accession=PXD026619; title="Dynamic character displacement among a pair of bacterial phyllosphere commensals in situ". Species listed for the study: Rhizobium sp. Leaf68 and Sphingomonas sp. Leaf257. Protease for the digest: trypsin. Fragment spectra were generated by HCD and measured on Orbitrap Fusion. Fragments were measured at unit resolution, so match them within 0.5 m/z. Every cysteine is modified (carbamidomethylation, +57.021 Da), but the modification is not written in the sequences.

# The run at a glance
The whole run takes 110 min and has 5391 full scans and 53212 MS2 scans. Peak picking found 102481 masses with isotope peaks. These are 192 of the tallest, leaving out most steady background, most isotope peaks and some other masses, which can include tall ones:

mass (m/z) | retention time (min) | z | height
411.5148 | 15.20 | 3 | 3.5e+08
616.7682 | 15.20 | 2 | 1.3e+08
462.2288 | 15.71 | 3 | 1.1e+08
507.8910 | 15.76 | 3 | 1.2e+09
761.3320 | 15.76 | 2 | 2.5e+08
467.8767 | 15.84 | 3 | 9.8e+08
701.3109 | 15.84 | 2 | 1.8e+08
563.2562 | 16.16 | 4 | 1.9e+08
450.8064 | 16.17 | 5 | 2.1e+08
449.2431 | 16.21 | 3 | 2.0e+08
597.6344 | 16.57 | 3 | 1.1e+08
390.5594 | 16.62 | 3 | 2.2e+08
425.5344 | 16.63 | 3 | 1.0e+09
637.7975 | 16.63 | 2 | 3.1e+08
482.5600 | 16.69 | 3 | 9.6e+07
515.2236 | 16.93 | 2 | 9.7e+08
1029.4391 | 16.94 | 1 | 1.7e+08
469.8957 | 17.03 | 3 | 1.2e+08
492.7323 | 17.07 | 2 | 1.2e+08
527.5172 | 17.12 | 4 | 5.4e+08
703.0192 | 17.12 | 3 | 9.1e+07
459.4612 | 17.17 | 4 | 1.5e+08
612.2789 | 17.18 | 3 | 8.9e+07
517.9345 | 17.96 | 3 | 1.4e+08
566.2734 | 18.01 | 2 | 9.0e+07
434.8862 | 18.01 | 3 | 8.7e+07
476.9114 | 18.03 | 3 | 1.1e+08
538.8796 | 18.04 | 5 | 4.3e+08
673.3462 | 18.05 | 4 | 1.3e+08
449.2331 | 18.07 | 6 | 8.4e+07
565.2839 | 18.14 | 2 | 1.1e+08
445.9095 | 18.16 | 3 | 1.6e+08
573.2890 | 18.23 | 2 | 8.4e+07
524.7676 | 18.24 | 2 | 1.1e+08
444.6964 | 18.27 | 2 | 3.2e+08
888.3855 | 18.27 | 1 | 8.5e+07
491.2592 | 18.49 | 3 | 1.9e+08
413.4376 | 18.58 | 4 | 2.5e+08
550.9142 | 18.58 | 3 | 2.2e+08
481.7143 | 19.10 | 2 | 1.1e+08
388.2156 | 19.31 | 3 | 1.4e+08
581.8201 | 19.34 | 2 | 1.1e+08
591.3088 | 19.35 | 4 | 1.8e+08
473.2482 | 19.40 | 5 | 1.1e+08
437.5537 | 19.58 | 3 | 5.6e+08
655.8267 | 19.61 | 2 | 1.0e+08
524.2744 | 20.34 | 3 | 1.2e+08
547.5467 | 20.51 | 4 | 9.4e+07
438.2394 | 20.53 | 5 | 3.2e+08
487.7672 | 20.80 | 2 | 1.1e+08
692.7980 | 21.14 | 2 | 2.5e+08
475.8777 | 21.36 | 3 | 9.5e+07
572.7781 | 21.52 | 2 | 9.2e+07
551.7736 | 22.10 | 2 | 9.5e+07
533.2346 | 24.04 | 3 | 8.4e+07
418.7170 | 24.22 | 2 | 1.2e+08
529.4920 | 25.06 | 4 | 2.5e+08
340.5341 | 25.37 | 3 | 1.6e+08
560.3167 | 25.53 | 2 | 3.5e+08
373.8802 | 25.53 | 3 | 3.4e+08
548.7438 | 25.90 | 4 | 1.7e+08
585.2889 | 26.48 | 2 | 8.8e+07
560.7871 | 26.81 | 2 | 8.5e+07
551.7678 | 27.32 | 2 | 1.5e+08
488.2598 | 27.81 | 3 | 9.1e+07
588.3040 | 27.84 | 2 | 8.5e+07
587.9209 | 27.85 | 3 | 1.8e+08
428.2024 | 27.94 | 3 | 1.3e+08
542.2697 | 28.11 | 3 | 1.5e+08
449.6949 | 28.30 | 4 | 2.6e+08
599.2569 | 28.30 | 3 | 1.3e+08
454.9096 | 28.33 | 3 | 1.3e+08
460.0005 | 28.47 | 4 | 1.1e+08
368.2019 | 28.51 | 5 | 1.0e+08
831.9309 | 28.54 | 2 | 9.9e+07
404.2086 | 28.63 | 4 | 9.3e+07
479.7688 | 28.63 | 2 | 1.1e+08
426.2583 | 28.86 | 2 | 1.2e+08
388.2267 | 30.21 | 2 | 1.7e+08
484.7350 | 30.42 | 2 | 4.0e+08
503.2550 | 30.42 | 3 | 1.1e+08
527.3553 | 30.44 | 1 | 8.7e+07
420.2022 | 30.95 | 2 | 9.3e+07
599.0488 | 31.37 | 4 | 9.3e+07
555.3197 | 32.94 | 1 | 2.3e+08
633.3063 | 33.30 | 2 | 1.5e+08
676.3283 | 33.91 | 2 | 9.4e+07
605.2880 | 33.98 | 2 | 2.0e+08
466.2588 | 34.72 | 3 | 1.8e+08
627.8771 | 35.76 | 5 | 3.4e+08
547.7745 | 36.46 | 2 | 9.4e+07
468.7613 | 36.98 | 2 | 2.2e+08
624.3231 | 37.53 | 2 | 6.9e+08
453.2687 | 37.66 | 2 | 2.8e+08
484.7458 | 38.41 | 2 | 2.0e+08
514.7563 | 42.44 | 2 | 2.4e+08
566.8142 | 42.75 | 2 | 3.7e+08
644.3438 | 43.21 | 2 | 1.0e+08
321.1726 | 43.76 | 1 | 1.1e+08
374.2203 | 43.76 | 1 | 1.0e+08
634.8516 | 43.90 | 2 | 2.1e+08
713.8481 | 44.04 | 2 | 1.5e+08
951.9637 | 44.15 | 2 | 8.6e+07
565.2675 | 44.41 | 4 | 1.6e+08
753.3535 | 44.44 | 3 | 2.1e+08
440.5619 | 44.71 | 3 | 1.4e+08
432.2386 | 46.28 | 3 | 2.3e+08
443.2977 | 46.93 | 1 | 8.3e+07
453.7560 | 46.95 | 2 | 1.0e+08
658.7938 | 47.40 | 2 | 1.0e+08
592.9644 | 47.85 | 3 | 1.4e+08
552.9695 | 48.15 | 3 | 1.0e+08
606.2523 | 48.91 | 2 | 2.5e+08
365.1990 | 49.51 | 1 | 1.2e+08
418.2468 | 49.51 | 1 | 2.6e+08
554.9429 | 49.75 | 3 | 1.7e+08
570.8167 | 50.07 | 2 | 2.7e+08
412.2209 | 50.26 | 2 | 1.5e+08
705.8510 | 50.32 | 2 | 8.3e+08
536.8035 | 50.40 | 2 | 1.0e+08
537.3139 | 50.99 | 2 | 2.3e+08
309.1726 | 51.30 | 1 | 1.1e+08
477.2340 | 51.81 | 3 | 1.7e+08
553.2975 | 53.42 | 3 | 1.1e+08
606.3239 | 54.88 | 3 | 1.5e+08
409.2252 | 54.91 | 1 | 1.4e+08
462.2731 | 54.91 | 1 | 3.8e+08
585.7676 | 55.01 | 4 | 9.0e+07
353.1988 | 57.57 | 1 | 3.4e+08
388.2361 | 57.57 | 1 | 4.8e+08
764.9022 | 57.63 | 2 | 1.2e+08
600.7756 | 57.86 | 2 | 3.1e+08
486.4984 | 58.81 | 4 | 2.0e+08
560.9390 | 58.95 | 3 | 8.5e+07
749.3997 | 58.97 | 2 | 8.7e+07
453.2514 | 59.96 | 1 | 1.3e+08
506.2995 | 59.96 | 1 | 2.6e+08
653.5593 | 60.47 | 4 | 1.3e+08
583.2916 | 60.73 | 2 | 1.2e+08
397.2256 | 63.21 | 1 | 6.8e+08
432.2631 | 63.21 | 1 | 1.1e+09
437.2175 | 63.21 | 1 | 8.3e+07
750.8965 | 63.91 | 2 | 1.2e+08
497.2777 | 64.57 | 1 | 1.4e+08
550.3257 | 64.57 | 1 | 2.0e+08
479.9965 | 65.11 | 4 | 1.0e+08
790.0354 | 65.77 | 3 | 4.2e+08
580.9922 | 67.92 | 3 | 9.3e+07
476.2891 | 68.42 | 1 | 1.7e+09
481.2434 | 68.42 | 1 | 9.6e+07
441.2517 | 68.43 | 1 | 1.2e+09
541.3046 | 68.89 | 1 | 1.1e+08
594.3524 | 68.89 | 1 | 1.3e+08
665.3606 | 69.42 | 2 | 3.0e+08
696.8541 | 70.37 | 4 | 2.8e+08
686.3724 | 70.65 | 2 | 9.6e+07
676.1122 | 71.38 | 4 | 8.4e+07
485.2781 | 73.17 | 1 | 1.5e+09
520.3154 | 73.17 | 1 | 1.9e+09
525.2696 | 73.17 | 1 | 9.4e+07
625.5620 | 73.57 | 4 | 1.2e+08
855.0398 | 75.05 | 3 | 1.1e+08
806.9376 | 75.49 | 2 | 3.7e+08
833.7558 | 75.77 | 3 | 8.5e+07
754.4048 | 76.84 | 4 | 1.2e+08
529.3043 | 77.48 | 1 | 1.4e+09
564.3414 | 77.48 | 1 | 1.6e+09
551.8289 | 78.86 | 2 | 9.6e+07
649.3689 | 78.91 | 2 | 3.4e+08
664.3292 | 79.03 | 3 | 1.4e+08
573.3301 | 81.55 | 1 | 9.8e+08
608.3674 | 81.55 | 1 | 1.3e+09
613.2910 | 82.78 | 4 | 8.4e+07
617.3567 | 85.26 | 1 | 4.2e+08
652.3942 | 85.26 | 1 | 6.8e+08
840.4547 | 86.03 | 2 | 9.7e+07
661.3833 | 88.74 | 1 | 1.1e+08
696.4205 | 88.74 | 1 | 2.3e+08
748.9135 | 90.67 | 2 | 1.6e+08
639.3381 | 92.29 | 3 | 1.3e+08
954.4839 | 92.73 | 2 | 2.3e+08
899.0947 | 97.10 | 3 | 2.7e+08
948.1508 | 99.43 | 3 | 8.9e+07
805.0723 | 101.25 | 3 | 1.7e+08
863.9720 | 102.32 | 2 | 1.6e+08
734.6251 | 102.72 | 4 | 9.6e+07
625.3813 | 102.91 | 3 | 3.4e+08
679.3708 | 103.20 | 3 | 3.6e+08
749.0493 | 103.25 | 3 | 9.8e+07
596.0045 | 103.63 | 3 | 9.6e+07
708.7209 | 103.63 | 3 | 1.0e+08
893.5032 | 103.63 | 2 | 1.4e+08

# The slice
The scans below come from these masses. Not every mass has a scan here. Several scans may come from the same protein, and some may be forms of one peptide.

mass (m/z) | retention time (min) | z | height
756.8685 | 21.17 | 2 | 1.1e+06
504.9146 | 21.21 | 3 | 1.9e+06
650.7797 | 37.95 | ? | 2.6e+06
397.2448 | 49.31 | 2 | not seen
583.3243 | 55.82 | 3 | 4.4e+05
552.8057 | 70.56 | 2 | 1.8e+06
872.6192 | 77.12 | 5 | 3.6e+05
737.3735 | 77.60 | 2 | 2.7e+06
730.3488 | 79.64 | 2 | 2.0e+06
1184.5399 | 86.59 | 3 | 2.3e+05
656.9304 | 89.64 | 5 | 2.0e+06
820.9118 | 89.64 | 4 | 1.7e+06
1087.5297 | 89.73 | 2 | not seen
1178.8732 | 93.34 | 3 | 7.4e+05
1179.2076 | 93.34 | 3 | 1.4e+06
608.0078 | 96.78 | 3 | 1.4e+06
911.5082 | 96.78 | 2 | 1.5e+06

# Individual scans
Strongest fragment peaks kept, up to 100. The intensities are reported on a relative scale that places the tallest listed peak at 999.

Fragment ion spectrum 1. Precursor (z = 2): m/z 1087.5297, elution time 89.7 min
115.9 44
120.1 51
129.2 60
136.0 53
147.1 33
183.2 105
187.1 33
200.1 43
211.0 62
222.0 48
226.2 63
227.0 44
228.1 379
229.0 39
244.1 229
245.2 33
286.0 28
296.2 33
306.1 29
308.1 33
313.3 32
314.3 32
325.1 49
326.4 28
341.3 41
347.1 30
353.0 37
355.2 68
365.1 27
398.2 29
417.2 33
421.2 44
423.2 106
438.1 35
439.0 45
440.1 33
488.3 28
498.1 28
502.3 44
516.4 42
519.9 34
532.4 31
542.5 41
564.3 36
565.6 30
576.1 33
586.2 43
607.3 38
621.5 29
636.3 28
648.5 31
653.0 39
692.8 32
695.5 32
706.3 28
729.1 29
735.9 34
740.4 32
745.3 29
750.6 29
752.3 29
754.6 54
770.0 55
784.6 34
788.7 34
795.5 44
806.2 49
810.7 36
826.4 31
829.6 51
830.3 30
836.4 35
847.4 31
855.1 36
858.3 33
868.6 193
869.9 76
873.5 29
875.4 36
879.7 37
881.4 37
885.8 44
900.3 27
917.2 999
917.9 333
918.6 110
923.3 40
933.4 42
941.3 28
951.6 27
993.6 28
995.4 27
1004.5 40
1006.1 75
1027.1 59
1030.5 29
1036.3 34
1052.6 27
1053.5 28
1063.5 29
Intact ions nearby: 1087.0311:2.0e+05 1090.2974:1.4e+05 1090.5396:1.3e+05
Interpreted peaks: [(147.1, "y1 +K"), (244.1, "y2 +P"), (607.3, "y5 +YAE"), (933.4, "y7 +YY"), (1004.5, "y8 +A"), (868.6, "y14++"), (917.2, "y15++ +P"), (228.1, "b2 +LN"), (341.3, "b3 +I"), (752.3, "y6-H2O"), (211.0, "b2-NH3"), (421.2, "b4-NH3"), (745.3, "b7-H2O"), (200.1, "a2"), (313.3, "a3"), (136.0, "imm. Y")]
Putative IDs:
* LNIPPIDYQDAYYYAEPK at M+1 | almost certain
From: Fe-S cluster assembly protein SufB (sufB, A0A7Y7QUY7, Sphingomonas sanguinis)

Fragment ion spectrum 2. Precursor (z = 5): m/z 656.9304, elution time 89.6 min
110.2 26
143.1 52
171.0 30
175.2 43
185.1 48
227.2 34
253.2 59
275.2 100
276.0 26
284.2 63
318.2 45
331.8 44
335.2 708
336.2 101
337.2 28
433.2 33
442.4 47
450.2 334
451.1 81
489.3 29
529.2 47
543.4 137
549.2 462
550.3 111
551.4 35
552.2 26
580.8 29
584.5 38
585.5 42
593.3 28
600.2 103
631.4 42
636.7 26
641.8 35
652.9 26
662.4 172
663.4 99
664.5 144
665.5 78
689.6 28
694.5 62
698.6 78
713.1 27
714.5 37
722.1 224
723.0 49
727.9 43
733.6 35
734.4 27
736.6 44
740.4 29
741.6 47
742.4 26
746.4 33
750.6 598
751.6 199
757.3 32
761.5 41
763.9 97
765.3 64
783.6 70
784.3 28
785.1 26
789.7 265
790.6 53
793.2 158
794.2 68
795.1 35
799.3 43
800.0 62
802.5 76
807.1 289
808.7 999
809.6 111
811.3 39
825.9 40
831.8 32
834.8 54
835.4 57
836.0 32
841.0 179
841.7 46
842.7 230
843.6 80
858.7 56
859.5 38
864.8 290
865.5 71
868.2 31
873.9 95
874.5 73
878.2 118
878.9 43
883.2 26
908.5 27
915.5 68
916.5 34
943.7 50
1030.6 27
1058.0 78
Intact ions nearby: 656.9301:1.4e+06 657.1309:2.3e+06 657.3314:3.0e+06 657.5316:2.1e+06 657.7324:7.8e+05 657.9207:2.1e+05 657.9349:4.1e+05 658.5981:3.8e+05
Interpreted peaks: [(175.2, "y1 +R"), (335.2, "y2 +C"), (450.2, "y3 +D"), (549.2, "y4 +V"), (275.2, "y4++"), (662.4, "y5 +I"), (915.5, "y8 +GPV"), (763.9, "y13++"), (171.0, "b2 +GI"), (284.2, "b3 +L"), (543.4, "b9++"), (600.2, "b10++ +L"), (664.5, "b11++ +E"), (722.1, "b12++ +D"), (750.6, "b13++ +G"), (807.1, "b14++ +I"), (842.7, "b15++ +A"), (878.2, "b16++ +A"), (789.7, "b21+++"), (808.7, "b22+++ +G"), (841.0, "b23+++ +P"), (143.1, "a2"), (451.1, "y3 iso1"), (550.3, "y4 iso1"), (916.5, "y8 iso1")]
Putative IDs:
* GILIEHRHELEDGIAAMLDHDGPVIVDCR | almost certain
From: Acetolactate synthase (N4G62_11350, A0ABU5LS97, Sphingomonas sanguinis)

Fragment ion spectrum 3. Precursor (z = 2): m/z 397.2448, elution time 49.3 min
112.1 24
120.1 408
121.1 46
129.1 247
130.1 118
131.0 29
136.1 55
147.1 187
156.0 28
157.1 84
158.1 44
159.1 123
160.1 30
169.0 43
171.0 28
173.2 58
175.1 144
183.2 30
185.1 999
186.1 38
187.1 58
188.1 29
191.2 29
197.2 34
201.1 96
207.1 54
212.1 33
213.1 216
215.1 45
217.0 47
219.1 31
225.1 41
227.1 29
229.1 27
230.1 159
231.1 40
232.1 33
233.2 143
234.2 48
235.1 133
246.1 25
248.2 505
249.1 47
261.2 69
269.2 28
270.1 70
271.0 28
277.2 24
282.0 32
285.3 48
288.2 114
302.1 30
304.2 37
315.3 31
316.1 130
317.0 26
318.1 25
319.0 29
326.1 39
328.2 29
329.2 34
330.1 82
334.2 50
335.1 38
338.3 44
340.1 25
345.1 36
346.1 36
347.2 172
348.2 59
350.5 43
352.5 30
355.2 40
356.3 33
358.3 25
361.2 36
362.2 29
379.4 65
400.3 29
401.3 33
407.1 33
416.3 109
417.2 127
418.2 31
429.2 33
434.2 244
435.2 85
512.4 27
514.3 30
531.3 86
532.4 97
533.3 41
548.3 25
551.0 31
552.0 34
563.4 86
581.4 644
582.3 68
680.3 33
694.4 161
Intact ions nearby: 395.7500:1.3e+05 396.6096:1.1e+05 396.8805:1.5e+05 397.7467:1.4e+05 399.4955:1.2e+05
Interpreted peaks: [(147.1, "y1 +K"), (248.2, "y2 +T"), (347.2, "y3 +V"), (434.2, "y4 +S"), (581.4, "y5 +F"), (694.4, "y6 +L"), (213.1, "b2 +VL"), (129.1, "y1-H2O"), (230.1, "y2-H2O"), (329.2, "y3-H2O"), (330.1, "y3-NH3"), (416.3, "y4-H2O"), (417.2, "y4-NH3"), (429.2, "b4-H2O"), (185.1, "a2"), (120.1, "imm. F"), (418.2, "y4-NH3 iso1"), (435.2, "y4 iso1"), (582.3, "y5 iso1")]
Putative IDs:
* VLFSVTK | almost certain
From: DsrE family protein (HKX05_19380, A0A7Y7R0J5, Sphingomonas sanguinis)

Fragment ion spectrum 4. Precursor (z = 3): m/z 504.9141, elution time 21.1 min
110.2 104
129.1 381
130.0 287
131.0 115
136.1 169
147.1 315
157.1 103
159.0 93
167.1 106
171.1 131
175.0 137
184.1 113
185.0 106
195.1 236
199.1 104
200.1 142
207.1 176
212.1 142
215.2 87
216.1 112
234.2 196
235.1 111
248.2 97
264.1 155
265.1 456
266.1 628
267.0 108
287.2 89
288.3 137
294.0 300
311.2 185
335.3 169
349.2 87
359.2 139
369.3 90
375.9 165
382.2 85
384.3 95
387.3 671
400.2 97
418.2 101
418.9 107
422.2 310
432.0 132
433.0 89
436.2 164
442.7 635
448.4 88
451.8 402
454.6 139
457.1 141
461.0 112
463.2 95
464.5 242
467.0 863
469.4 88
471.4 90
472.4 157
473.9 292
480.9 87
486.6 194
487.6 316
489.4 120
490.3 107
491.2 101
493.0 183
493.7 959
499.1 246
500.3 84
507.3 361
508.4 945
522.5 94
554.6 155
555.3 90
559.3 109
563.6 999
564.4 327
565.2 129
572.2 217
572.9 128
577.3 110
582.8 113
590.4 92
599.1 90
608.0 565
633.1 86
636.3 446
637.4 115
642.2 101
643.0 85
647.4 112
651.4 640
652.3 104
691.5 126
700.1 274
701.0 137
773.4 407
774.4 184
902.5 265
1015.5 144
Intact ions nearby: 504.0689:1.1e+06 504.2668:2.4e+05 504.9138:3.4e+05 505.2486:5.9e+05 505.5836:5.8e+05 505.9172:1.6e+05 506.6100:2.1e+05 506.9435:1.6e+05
Interpreted peaks: [(147.1, "y1 +K"), (234.2, "y2 +S"), (335.3, "y3 +T"), (436.2, "y4 +T"), (507.3, "y5 +A"), (636.3, "y6 +E"), (773.4, "y7 +H"), (387.3, "y7++"), (902.5, "y8 +E"), (451.8, "y8++"), (1015.5, "y9 +I"), (508.4, "y9++"), (572.2, "y10++ +Q"), (608.0, "y11++ +A"), (651.4, "y12++ +S"), (700.1, "y13++ +P"), (467.0, "y13+++"), (212.1, "b2 +NP"), (129.1, "y1-H2O"), (216.1, "y2-H2O"), (195.1, "b2-NH3"), (184.1, "a2"), (110.2, "imm. H"), (637.4, "y6 iso1"), (774.4, "y7 iso1")]
Putative IDs:
* NPSAQIEHEATTSK | almost certain
From: Fe-S cluster assembly protein SufB (sufB, A0A7Y7QUY7, Sphingomonas sanguinis)

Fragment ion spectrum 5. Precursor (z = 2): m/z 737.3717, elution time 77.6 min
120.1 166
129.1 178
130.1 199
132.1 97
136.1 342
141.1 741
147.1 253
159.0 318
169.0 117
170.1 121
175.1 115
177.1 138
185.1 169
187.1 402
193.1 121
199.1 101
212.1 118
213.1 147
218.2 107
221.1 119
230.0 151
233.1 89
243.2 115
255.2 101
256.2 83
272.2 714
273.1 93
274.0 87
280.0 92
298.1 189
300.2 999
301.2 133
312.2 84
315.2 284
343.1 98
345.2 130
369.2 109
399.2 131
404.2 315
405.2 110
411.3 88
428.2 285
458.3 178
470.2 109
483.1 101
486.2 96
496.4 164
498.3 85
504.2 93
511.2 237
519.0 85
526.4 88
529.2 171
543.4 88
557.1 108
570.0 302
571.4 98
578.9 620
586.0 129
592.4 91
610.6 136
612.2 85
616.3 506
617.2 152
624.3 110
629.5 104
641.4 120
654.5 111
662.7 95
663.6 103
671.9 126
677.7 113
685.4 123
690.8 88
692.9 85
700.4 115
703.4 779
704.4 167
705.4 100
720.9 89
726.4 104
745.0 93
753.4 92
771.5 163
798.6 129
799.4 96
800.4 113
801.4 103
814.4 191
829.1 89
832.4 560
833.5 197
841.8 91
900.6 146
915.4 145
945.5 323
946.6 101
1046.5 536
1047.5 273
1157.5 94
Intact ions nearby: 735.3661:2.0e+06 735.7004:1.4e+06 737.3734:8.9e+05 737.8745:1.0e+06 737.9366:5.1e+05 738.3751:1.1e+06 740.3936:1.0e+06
Interpreted peaks: [(147.1, "y1 +K"), (218.2, "y2 +A"), (404.2, "y3 +W"), (616.3, "y5 +PD"), (703.4, "y6 +S"), (832.4, "y7 +E"), (945.5, "y8 +L"), (1046.5, "y9 +T"), (300.2, "b2 +LW"), (428.2, "b3 +Q"), (529.2, "b4 +T"), (771.5, "b6 +LE"), (129.1, "y1-H2O"), (130.1, "y1-NH3"), (685.4, "y6-H2O"), (814.4, "y7-H2O"), (511.2, "b4-H2O"), (624.3, "b5-H2O"), (753.4, "b6-H2O"), (272.2, "a2"), (159.0, "imm. W"), (405.2, "y3 iso1"), (617.2, "y5 iso1"), (704.4, "y6 iso1"), (833.5, "y7 iso1"), (946.6, "y8 iso1"), (1047.5, "y9 iso1")]
Putative IDs:
* LWQTLESPDWAK | almost certain
From: Fe-S cluster assembly protein SufB (sufB, A0A7Y7QUY7, Sphingomonas sanguinis)

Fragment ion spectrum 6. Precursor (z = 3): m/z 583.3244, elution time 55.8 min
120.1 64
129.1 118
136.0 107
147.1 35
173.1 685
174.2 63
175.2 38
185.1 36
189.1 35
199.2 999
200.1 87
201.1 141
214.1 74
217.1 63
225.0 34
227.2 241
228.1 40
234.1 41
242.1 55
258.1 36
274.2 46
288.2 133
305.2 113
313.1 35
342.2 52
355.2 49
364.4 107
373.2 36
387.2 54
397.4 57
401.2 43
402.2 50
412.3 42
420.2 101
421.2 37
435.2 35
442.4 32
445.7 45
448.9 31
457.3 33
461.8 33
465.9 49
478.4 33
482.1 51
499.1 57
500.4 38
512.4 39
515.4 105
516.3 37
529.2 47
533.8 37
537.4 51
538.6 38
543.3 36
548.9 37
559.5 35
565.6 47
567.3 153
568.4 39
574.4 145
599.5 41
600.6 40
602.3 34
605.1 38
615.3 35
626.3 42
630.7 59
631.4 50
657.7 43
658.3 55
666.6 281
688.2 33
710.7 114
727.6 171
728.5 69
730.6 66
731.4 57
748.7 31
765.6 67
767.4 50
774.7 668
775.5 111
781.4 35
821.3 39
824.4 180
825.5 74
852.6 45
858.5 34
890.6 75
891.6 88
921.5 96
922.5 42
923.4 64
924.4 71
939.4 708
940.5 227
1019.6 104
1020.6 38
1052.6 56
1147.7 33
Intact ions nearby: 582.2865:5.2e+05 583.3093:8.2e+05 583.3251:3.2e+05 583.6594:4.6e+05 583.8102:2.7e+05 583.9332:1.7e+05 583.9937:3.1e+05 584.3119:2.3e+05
Interpreted peaks: [(147.1, "y1 +K"), (402.2, "y3 +VR"), (515.4, "y4 +L"), (727.6, "y6 +PD"), (364.4, "y6++"), (890.6, "y7 +Y"), (445.7, "y7++"), (1019.6, "y8 +E"), (1147.7, "y9 +K"), (574.4, "y9++"), (666.6, "y11++ +AI"), (774.7, "y13++ +SE"), (201.1, "b2 +SI"), (288.2, "b3 +S"), (858.5, "b8"), (129.1, "y1-H2O"), (173.1, "a2"), (136.0, "imm. Y"), (516.3, "y4 iso1"), (728.5, "y6 iso1"), (1020.6, "y8 iso1")]
Putative IDs:
* SISEAIKEYPDLVRK | almost certain
From: Fe-S cluster assembly protein SufB (sufB, A0A7Y7QUY7, Sphingomonas sanguinis)

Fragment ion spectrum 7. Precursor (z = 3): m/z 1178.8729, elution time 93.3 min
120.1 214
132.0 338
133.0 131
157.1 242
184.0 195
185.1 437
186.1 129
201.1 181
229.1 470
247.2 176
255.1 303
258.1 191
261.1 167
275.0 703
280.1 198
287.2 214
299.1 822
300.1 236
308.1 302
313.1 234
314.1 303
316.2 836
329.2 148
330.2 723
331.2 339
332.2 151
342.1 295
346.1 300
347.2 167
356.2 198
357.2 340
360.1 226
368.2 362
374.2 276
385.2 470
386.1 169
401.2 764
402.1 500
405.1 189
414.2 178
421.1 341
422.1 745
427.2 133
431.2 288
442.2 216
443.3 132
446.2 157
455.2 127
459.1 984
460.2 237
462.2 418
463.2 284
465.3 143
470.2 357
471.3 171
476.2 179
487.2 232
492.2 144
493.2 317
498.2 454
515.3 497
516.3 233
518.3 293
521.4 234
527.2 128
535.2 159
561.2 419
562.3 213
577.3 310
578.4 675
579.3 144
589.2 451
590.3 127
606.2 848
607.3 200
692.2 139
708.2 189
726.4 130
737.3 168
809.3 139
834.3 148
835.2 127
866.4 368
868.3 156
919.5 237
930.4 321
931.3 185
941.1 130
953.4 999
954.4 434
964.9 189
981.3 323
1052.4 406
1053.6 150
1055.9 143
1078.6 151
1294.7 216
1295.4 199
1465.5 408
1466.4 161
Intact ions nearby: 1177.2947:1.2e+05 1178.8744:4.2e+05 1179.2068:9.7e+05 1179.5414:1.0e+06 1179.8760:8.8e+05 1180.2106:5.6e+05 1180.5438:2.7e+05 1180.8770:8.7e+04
Interpreted peaks: [(347.2, "y3 +EAK"), (462.2, "y4 +D"), (577.3, "y5 +D"), (708.2, "y6 +M"), (809.3, "y7 +T"), (866.4, "y8 +G"), (953.4, "y9 +S"), (1052.4, "y10 +V"), (1295.4, "y12 +NE"), (1294.7, "y25++"), (1465.5, "y28++ +PMI"), (185.1, "b2 +LA"), (299.1, "b3 +N"), (459.1, "b4 +C"), (606.2, "b5 +F"), (834.3, "b7 +PM"), (964.9, "b18++"), (201.1, "y2-NH3"), (589.2, "b5-NH3"), (930.4, "b8-NH3"), (157.1, "a2"), (431.2, "a4"), (120.1, "imm. F"), (460.2, "b4 iso1"), (590.3, "b5-NH3 iso1"), (607.3, "b5 iso1"), (931.3, "b8-NH3 iso1"), (954.4, "y9 iso1"), (1053.6, "y10 iso1")]
Putative IDs:
* LANCFPMIPSGAAHTDMILQANEVSGTMDDEAK | almost certain
From: Acetolactate synthase (N4G62_11350, A0ABU5LS97, Sphingomonas sanguinis)

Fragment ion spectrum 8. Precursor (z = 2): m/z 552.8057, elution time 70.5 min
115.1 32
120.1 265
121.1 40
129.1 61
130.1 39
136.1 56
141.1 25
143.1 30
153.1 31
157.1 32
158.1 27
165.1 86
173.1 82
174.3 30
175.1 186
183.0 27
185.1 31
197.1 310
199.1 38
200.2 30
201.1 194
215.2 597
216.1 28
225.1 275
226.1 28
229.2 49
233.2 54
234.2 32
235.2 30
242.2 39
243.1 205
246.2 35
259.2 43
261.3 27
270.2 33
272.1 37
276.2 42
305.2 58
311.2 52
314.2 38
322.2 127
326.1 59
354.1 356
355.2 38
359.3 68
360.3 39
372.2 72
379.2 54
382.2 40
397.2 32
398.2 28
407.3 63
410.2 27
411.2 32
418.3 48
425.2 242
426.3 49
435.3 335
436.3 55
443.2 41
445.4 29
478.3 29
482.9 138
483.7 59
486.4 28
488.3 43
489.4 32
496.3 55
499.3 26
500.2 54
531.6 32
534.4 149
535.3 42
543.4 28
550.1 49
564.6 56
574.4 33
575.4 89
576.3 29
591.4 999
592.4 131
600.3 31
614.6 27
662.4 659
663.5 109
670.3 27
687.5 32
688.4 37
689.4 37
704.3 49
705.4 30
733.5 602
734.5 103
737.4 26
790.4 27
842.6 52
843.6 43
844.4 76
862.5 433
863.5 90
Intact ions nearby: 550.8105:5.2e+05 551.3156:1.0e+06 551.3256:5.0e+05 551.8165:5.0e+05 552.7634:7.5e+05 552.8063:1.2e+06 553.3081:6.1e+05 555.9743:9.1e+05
Interpreted peaks: [(175.1, "y1 +R"), (322.2, "y2 +F"), (435.3, "y3 +I"), (534.4, "y4 +V"), (591.4, "y5 +G"), (662.4, "y6 +A"), (733.5, "y7 +A"), (862.5, "y8 +E"), (243.1, "b2 +EL"), (372.2, "b3 +E"), (443.2, "b4 +A"), (670.3, "b7 +AGV"), (157.1, "y1-H2O"), (305.2, "y2-NH3"), (418.3, "y3-NH3"), (574.4, "y5-NH3"), (225.1, "b2-H2O"), (354.1, "b3-H2O"), (425.2, "b4-H2O"), (496.3, "b5-H2O"), (215.2, "a2"), (120.1, "imm. F"), (355.2, "b3-H2O iso1"), (426.3, "b4-H2O iso1"), (436.3, "y3 iso1"), (535.3, "y4 iso1"), (592.4, "y5 iso1"), (663.5, "y6 iso1"), (734.5, "y7 iso1"), (863.5, "y8 iso1")]
Putative IDs:
* ELEAAGVIFR | almost certain
From: Fe-S cluster assembly protein SufB (sufB, A0A7Y7QUY7, Sphingomonas sanguinis)

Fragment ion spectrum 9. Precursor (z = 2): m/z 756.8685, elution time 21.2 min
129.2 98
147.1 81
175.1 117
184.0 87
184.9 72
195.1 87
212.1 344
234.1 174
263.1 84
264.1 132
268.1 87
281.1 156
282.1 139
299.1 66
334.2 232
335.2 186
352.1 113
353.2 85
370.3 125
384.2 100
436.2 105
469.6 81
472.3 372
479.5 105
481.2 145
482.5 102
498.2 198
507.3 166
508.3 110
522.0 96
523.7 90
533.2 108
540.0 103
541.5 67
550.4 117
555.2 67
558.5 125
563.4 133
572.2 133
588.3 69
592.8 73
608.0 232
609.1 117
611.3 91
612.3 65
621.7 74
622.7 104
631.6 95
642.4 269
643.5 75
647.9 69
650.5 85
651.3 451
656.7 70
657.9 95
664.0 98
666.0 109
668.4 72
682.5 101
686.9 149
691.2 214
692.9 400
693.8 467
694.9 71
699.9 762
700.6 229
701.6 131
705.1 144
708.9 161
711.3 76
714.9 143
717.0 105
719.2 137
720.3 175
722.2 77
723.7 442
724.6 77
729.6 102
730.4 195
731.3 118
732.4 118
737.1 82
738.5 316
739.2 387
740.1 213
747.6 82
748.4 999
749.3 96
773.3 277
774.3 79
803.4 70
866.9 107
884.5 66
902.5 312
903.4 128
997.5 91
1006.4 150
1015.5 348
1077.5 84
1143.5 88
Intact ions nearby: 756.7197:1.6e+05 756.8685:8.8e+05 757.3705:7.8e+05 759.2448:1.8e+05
Same neutral mass as scan 4, at another charge and at about the same time. Recurring here: scan 4's y4, y5, y7, y8, y9, y11++, y12++ and y13++.
Interpreted peaks: [(147.1, "y1 +K"), (234.1, "y2 +S"), (335.2, "y3 +T"), (436.2, "y4 +T"), (507.3, "y5 +A"), (773.3, "y7 +HE"), (902.5, "y8 +E"), (1015.5, "y9 +I"), (1143.5, "y10 +Q"), (608.0, "y11++ +A"), (651.3, "y12++ +S"), (699.9, "y13++ +P"), (212.1, "b2 +NP"), (299.1, "b3 +S"), (370.3, "b4 +A"), (498.2, "b5 +Q"), (611.3, "b6 +I"), (1006.4, "b9 +EHE"), (1077.5, "b10 +A"), (884.5, "y8-H2O"), (997.5, "y9-H2O"), (195.1, "b2-NH3"), (281.1, "b3-H2O"), (352.1, "b4-H2O"), (481.2, "b5-NH3"), (722.2, "b7-H2O"), (184.0, "a2"), (774.3, "y7 iso1"), (903.4, "y8 iso1")]
Putative IDs:
* NPSAQIEHEATTSK | almost certain
From: Fe-S cluster assembly protein SufB (sufB, A0A7Y7QUY7, Sphingomonas sanguinis)

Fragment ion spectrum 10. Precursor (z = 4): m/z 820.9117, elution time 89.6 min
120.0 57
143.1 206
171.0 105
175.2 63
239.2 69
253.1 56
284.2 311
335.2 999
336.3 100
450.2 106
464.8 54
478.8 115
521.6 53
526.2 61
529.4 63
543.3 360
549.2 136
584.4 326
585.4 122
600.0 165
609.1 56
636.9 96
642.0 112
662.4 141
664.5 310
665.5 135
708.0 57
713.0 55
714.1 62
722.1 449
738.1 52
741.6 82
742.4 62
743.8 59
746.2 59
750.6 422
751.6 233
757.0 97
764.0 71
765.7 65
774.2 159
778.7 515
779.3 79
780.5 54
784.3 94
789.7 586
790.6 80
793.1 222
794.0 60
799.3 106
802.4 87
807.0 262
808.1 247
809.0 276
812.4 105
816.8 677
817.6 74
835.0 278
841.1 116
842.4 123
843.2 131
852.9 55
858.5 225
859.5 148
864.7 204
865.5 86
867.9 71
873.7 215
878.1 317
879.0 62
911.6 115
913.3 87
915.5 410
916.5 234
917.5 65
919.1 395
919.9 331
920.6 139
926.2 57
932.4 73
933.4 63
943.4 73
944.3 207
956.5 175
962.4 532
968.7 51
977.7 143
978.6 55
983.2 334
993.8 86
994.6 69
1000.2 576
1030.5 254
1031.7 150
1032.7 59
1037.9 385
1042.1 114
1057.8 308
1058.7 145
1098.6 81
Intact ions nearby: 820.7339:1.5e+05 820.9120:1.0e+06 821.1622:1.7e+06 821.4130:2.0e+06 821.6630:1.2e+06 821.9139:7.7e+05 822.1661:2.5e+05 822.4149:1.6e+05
Same neutral mass as scan 2, in a different charge state and at about the same time. Shared peaks include scan 2's b23+++, y1, y2, y3, y4, y5, y8 and y13++.
Interpreted peaks: [(175.2, "y1 +R"), (335.2, "y2 +C"), (450.2, "y3 +D"), (549.2, "y4 +V"), (662.4, "y5 +I"), (858.5, "y7 +PV"), (915.5, "y8 +G"), (1030.5, "y9 +D"), (584.4, "y10++ +H"), (642.0, "y11++ +D"), (764.0, "y13++ +ML"), (799.3, "y14++ +A"), (835.0, "y15++ +A"), (919.9, "y17++ +GI"), (977.7, "y18++ +D"), (1042.1, "y19++ +E"), (1098.6, "y20++ +L"), (919.1, "y24+++"), (962.4, "y25+++ +E"), (1037.9, "y27+++ +LI"), (171.0, "b2 +GI"), (284.2, "b3 +L"), (526.2, "b5 +IE"), (956.5, "b8 +HRH"), (478.8, "b8++"), (543.3, "b9++ +E"), (600.0, "b10++ +L"), (664.5, "b11++ +E"), (722.1, "b12++ +D"), (750.6, "b13++ +G"), (807.0, "b14++ +I"), (842.4, "b15++ +A"), (878.1, "b16++ +A"), (943.4, "b17++ +M"), (1000.2, "b18++ +L"), (1057.8, "b19++ +D"), (789.7, "b21+++ +HD"), (841.1, "b23+++ +GP"), (983.2, "b27+++"), (143.1, "a2"), (816.8, "parent-H2O++++"), (859.5, "y7 iso1"), (916.5, "y8 iso1"), (1031.7, "y9 iso1")]
Putative IDs:
* GILIEHRHELEDGIAAMLDHDGPVIVDCR | almost certain
From: Acetolactate synthase (N4G62_11350, A0ABU5LS97, Sphingomonas sanguinis)

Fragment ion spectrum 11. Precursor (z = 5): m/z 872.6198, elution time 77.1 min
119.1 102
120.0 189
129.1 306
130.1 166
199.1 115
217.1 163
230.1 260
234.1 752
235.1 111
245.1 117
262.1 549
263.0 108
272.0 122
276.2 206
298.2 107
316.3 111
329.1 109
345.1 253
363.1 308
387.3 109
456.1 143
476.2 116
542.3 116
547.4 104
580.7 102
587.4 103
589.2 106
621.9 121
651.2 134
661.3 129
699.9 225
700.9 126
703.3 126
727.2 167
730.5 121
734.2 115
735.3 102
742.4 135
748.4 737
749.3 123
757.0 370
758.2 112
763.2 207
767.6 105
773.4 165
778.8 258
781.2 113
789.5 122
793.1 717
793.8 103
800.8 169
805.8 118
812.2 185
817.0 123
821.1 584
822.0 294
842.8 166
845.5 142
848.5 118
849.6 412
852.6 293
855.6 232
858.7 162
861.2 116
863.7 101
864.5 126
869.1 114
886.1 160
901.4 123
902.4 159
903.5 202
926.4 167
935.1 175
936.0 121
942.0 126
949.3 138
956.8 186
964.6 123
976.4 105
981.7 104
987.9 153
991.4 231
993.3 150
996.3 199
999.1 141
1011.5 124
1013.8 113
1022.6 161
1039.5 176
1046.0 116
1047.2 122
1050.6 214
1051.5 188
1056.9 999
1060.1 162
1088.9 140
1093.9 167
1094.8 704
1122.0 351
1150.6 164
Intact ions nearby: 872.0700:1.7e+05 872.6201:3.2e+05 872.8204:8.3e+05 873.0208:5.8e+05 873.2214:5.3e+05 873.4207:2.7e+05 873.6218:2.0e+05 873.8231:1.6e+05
Against scan 9, the neutral mass is about 2846.34 Da heavier. Shared peaks include that scan's y2, y7 and y8.
Interpreted peaks: [(234.1, "y2 +SK"), (773.4, "y7"), (902.4, "y8 +E"), (757.0, "y14++"), (821.1, "y15++ +K"), (1122.0, "y20++"), (1056.9, "y29+++"), (262.1, "b2 +NF"), (363.1, "b3 +T"), (651.2, "b5 +QC"), (129.1, "y1-H2O"), (345.1, "b3-H2O"), (748.4, "y20+++ or b6-H2O"), (120.0, "imm. F")]
Putative IDs:
* NFTQCDSLLLGDQCGAHTVPYIEVKNPSAQIEHEATTSK | almost certain
From: Fe-S cluster assembly protein SufB (sufB, A0A7Y7QUY7, Sphingomonas sanguinis)

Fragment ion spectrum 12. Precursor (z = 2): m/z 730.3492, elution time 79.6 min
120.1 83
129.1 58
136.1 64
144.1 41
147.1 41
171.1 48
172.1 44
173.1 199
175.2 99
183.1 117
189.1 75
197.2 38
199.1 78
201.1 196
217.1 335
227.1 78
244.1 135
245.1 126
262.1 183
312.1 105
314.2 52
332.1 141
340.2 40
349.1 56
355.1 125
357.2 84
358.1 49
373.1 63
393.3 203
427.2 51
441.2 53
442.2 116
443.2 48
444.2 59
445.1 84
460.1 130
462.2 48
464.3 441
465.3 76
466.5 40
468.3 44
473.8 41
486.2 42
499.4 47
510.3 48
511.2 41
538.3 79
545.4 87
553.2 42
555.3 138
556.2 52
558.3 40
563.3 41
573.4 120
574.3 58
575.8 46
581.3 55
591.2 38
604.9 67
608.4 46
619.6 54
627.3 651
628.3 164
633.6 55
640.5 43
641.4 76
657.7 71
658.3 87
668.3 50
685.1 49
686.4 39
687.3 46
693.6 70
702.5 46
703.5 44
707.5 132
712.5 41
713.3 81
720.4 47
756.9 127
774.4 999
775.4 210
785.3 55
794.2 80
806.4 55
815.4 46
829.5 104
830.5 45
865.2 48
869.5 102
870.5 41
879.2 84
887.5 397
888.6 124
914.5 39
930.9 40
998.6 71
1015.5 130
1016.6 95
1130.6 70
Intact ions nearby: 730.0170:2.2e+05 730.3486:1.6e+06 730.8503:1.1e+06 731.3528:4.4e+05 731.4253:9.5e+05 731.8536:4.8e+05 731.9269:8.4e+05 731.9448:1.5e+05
Interpreted peaks: [(175.2, "y1 +R"), (262.1, "y2 +S"), (393.3, "y3 +M"), (464.3, "y4 +A"), (627.3, "y5 +Y"), (774.4, "y6 +F"), (887.5, "y7 +L"), (1015.5, "y8 +Q"), (1130.6, "y9 +D"), (201.1, "b2 +IS"), (445.1, "b4 +ED"), (573.4, "b5 +Q"), (686.4, "b6 +L"), (244.1, "y2-H2O"), (869.5, "y7-H2O"), (998.6, "y8-NH3"), (183.1, "b2-H2O"), (312.1, "b3-H2O"), (427.2, "b4-H2O"), (555.3, "b5-H2O"), (668.3, "b6-H2O"), (815.4, "b7-H2O"), (173.1, "a2"), (545.4, "a5"), (658.3, "a6"), (120.1, "imm. F"), (136.1, "imm. Y"), (465.3, "y4 iso1"), (574.3, "b5 iso1"), (628.3, "y5 iso1"), (775.4, "y6 iso1"), (888.6, "y7 iso1"), (1016.6, "y8 iso1")]
Putative IDs:
* ISEDQLFYAMSR | almost certain
From: Fe-S cluster assembly protein SufB (sufB, A0A7Y7QUY7, Sphingomonas sanguinis)

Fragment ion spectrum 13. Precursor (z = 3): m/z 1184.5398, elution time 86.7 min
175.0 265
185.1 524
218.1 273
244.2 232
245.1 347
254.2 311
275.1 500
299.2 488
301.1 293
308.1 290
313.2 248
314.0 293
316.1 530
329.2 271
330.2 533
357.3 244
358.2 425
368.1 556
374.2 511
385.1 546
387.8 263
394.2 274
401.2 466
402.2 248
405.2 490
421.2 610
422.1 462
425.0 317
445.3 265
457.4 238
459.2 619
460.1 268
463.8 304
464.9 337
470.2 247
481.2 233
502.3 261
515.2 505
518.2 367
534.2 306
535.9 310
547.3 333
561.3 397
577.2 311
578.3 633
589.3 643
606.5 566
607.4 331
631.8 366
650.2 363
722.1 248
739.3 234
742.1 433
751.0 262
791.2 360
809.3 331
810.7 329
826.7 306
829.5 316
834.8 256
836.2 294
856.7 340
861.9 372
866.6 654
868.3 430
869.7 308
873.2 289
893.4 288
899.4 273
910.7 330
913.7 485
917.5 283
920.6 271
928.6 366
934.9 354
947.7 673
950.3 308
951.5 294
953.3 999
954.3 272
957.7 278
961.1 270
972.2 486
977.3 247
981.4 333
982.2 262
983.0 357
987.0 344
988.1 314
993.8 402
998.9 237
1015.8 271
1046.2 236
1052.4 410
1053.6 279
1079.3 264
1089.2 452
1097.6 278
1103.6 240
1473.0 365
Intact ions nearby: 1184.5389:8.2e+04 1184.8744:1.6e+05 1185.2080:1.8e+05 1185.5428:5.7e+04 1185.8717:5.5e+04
Interpreted peaks: [(218.1, "y2 +AK"), (577.2, "y5 +DDE"), (809.3, "y7 +TM"), (866.6, "y8 +G"), (953.3, "y9 +S"), (1052.4, "y10 +V"), (950.3, "y27+++"), (185.1, "b2 +LA"), (299.2, "b3 +N"), (459.2, "b4 +C"), (606.5, "b5 +F"), (947.7, "b8 +PMI"), (329.2, "y3-H2O"), (445.3, "y4-NH3"), (1103.6, "a10"), (954.3, "y9 iso1"), (1053.6, "y10 iso1")]
Putative IDs:
* LANCFPMIPSGAAHTDM[Oxidation]ILQANEVSGTMDDEAK at M+1 | more likely than not
* LANCFPM[Oxidation]IPSGAAHTDMILQANEVSGTMDDEAK at M+1 | less likely
Positional isomers that this scan does not fully resolve.
From: Acetolactate synthase (N4G62_11350, A0ABU5LS97, Sphingomonas sanguinis)

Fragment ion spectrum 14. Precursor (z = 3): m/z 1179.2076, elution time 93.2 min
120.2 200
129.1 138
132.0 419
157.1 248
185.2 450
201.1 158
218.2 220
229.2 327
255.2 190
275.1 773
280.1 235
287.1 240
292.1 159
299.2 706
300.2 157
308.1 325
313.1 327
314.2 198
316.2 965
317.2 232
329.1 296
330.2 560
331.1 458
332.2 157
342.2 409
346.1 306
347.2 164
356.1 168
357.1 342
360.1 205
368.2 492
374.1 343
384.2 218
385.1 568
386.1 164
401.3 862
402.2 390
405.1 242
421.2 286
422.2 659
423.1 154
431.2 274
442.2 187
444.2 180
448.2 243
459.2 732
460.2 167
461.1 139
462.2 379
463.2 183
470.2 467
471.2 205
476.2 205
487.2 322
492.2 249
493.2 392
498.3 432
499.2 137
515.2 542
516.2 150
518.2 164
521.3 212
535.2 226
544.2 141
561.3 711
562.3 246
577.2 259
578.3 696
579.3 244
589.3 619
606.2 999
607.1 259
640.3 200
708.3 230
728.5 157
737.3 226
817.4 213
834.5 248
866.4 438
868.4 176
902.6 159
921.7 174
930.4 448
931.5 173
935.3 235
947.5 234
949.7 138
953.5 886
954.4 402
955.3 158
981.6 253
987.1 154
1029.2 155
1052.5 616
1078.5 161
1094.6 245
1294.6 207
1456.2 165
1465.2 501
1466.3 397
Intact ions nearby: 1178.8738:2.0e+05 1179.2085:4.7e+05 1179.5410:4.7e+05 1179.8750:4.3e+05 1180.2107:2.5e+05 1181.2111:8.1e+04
Interpreted peaks: [(218.2, "y2 +AK"), (347.2, "y3 +E"), (462.2, "y4 +D"), (577.2, "y5 +D"), (708.3, "y6 +M"), (405.1, "y7++ +T"), (866.4, "y8 +G"), (953.5, "y9 +S"), (1052.5, "y10 +V"), (1294.6, "y25++"), (1465.2, "y28++ +PMI"), (185.2, "b2 +LA"), (299.2, "b3 +N"), (459.2, "b4 +C"), (606.2, "b5 +F"), (947.5, "b8 +PMI"), (201.1, "y2-NH3"), (444.2, "y4-H2O"), (1456.2, "y28-H2O++"), (442.2, "b4-NH3"), (589.3, "b5-NH3"), (930.4, "b8-NH3"), (157.1, "a2"), (431.2, "a4"), (120.2, "imm. F"), (460.2, "b4 iso1"), (607.1, "b5 iso1"), (931.5, "b8-NH3 iso1"), (954.4, "y9 iso1")]
Putative IDs:
* LANCFPMIPSGAAHTDMILQANEVSGTMDDEAK at M+1 | highly likely
From: Acetolactate synthase (N4G62_11350, A0ABU5LS97, Sphingomonas sanguinis)

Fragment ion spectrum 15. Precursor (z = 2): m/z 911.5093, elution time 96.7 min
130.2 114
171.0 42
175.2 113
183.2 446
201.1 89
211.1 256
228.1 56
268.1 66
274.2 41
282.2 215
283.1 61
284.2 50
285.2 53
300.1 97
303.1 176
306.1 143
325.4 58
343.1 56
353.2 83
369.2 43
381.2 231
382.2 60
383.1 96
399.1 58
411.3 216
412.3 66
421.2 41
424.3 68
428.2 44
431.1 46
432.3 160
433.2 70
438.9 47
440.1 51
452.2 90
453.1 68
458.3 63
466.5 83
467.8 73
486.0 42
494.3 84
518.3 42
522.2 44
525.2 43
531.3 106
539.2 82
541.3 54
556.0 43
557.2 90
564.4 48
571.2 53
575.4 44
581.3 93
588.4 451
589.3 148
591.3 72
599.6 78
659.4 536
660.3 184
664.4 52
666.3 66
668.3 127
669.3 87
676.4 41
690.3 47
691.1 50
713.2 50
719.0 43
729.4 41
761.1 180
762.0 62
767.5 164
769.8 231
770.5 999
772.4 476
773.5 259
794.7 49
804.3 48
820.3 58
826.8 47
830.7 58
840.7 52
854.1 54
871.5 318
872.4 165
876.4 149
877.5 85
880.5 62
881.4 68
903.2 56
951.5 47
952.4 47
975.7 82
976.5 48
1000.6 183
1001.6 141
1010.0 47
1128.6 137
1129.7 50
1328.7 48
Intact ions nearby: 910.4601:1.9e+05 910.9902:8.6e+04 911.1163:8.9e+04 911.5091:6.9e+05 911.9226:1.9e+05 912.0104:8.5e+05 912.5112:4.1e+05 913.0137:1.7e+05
Interpreted peaks: [(175.2, "y1 +R"), (303.1, "y3 +GA"), (432.3, "y4 +E"), (531.3, "y5 +V"), (588.4, "y6 +G"), (659.4, "y7 +A"), (772.4, "y8 +L"), (871.5, "y9 +V"), (1000.6, "y10 +E"), (1128.6, "y11 +Q"), (1328.7, "y13 +AE"), (284.2, "b3 +LGI"), (381.2, "b4 +P"), (494.3, "b5 +I"), (951.5, "b9"), (228.1, "y2-H2O"), (285.2, "y3-H2O"), (571.2, "y6-NH3"), (761.1, "y15-H2O++"), (676.4, "b7-H2O"), (353.2, "a4"), (382.2, "b4 iso1"), (589.3, "y6 iso1"), (660.3, "y7 iso1"), (773.5, "y8 iso1"), (872.4, "y9 iso1"), (1001.6, "y10 iso1"), (1129.7, "y11 iso1")]
Putative IDs:
* LGIPIAEQEVLAGVEGAR | almost certain
From: Fe-S cluster assembly protein SufB (sufB, A0A7Y7QUY7, Sphingomonas sanguinis)

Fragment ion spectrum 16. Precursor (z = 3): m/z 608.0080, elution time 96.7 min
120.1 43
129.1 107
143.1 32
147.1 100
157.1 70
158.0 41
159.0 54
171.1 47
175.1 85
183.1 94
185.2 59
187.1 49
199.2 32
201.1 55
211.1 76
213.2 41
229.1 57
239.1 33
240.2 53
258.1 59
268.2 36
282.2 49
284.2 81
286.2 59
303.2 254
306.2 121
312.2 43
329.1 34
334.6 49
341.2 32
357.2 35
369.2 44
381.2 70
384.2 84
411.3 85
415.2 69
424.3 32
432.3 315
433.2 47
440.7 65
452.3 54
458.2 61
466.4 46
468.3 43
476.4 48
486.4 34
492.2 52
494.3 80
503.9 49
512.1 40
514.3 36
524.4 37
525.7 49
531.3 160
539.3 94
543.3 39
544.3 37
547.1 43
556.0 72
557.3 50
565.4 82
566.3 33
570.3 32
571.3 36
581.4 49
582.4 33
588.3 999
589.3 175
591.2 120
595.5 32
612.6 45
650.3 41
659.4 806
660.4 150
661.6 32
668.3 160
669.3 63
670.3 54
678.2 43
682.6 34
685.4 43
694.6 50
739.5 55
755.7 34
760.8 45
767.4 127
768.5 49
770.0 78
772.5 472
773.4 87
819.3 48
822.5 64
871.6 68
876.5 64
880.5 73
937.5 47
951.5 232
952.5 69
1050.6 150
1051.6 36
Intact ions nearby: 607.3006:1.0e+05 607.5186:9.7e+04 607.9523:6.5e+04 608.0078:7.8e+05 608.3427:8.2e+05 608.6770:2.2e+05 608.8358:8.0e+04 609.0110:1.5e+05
Same neutral mass as scan 15, at another charge and at about the same time. Shared peaks include scan 15's y1, y3, y4, y5, y6, y7, y8 and y9.
Interpreted peaks: [(175.1, "y1 +R"), (303.2, "y3 +GA"), (432.3, "y4 +E"), (531.3, "y5 +V"), (588.3, "y6 +G"), (659.4, "y7 +A"), (772.5, "y8 +L"), (871.6, "y9 +V"), (171.1, "b2 +LG"), (284.2, "b3 +I"), (381.2, "b4 +P"), (494.3, "b5 +I"), (565.4, "b6 +A"), (822.5, "b8 +EQ"), (951.5, "b9 +E"), (1050.6, "b10 +V"), (415.2, "y4-NH3"), (570.3, "y6-H2O"), (433.2, "y4 iso1"), (566.3, "b6 iso1"), (589.3, "y6 iso1"), (660.4, "y7 iso1"), (773.4, "y8 iso1"), (952.5, "b9 iso1"), (1051.6, "b10 iso1")]
Putative IDs:
* LGIPIAEQEVLAGVEGAR | almost certain
From: Fe-S cluster assembly protein SufB (sufB, A0A7Y7QUY7, Sphingomonas sanguinis)

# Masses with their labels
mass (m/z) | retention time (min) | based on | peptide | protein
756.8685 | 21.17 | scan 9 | NPSAQIEHEATTSK | sufB
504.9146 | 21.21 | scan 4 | NPSAQIEHEATTSK | sufB
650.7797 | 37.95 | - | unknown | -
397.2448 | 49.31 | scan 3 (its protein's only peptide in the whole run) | VLFSVTK | DsrE family protein (A0A7Y7R0J5) (rests on one peptide)
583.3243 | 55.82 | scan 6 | SISEAIKEYPDLVRK | sufB
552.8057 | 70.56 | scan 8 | ELEAAGVIFR | sufB
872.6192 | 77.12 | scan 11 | NFTQCDSLLLGDQCGAHTVPYIEVKNPSAQIEHEATTSK | sufB
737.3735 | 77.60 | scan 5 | LWQTLESPDWAK | sufB
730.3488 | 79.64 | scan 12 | ISEDQLFYAMSR | sufB
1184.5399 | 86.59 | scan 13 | LANCFPMIPSGAAHTDM[Oxidation]ILQANEVSGTMDDEAK at M+1 (site uncertain) | Acetolactate synthase (A0ABU5LS97)
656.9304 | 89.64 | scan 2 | GILIEHRHELEDGIAAMLDHDGPVIVDCR | Acetolactate synthase (A0ABU5LS97)
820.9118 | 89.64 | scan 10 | GILIEHRHELEDGIAAMLDHDGPVIVDCR | Acetolactate synthase (A0ABU5LS97)
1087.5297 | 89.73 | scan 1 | LNIPPIDYQDAYYYAEPK at M+1 | sufB
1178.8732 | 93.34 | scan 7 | LANCFPMIPSGAAHTDMILQANEVSGTMDDEAK | Acetolactate synthase (A0ABU5LS97)
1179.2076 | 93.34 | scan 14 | LANCFPMIPSGAAHTDMILQANEVSGTMDDEAK at M+1 | Acetolactate synthase (A0ABU5LS97)
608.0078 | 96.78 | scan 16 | LGIPIAEQEVLAGVEGAR | sufB
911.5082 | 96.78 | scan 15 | LGIPIAEQEVLAGVEGAR | sufB

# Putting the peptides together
- Scans 1, 4, 5, 6, 8, 9, 11, 12, 15 and 16: 8 peptides of Fe-S cluster assembly protein SufB (sufB, A0A7Y7QUY7, Sphingomonas sanguinis). These scans cover residues 61-90, 112-129, 149-173 and 393-443 of its 487 residues.
- Scans 2, 7, 10, 13 and 14: 2 peptides of Acetolactate synthase (N4G62_11350, A0ABU5LS97, Sphingomonas sanguinis). These scans cover residues 514-542 and 546-578 of its 581 residues.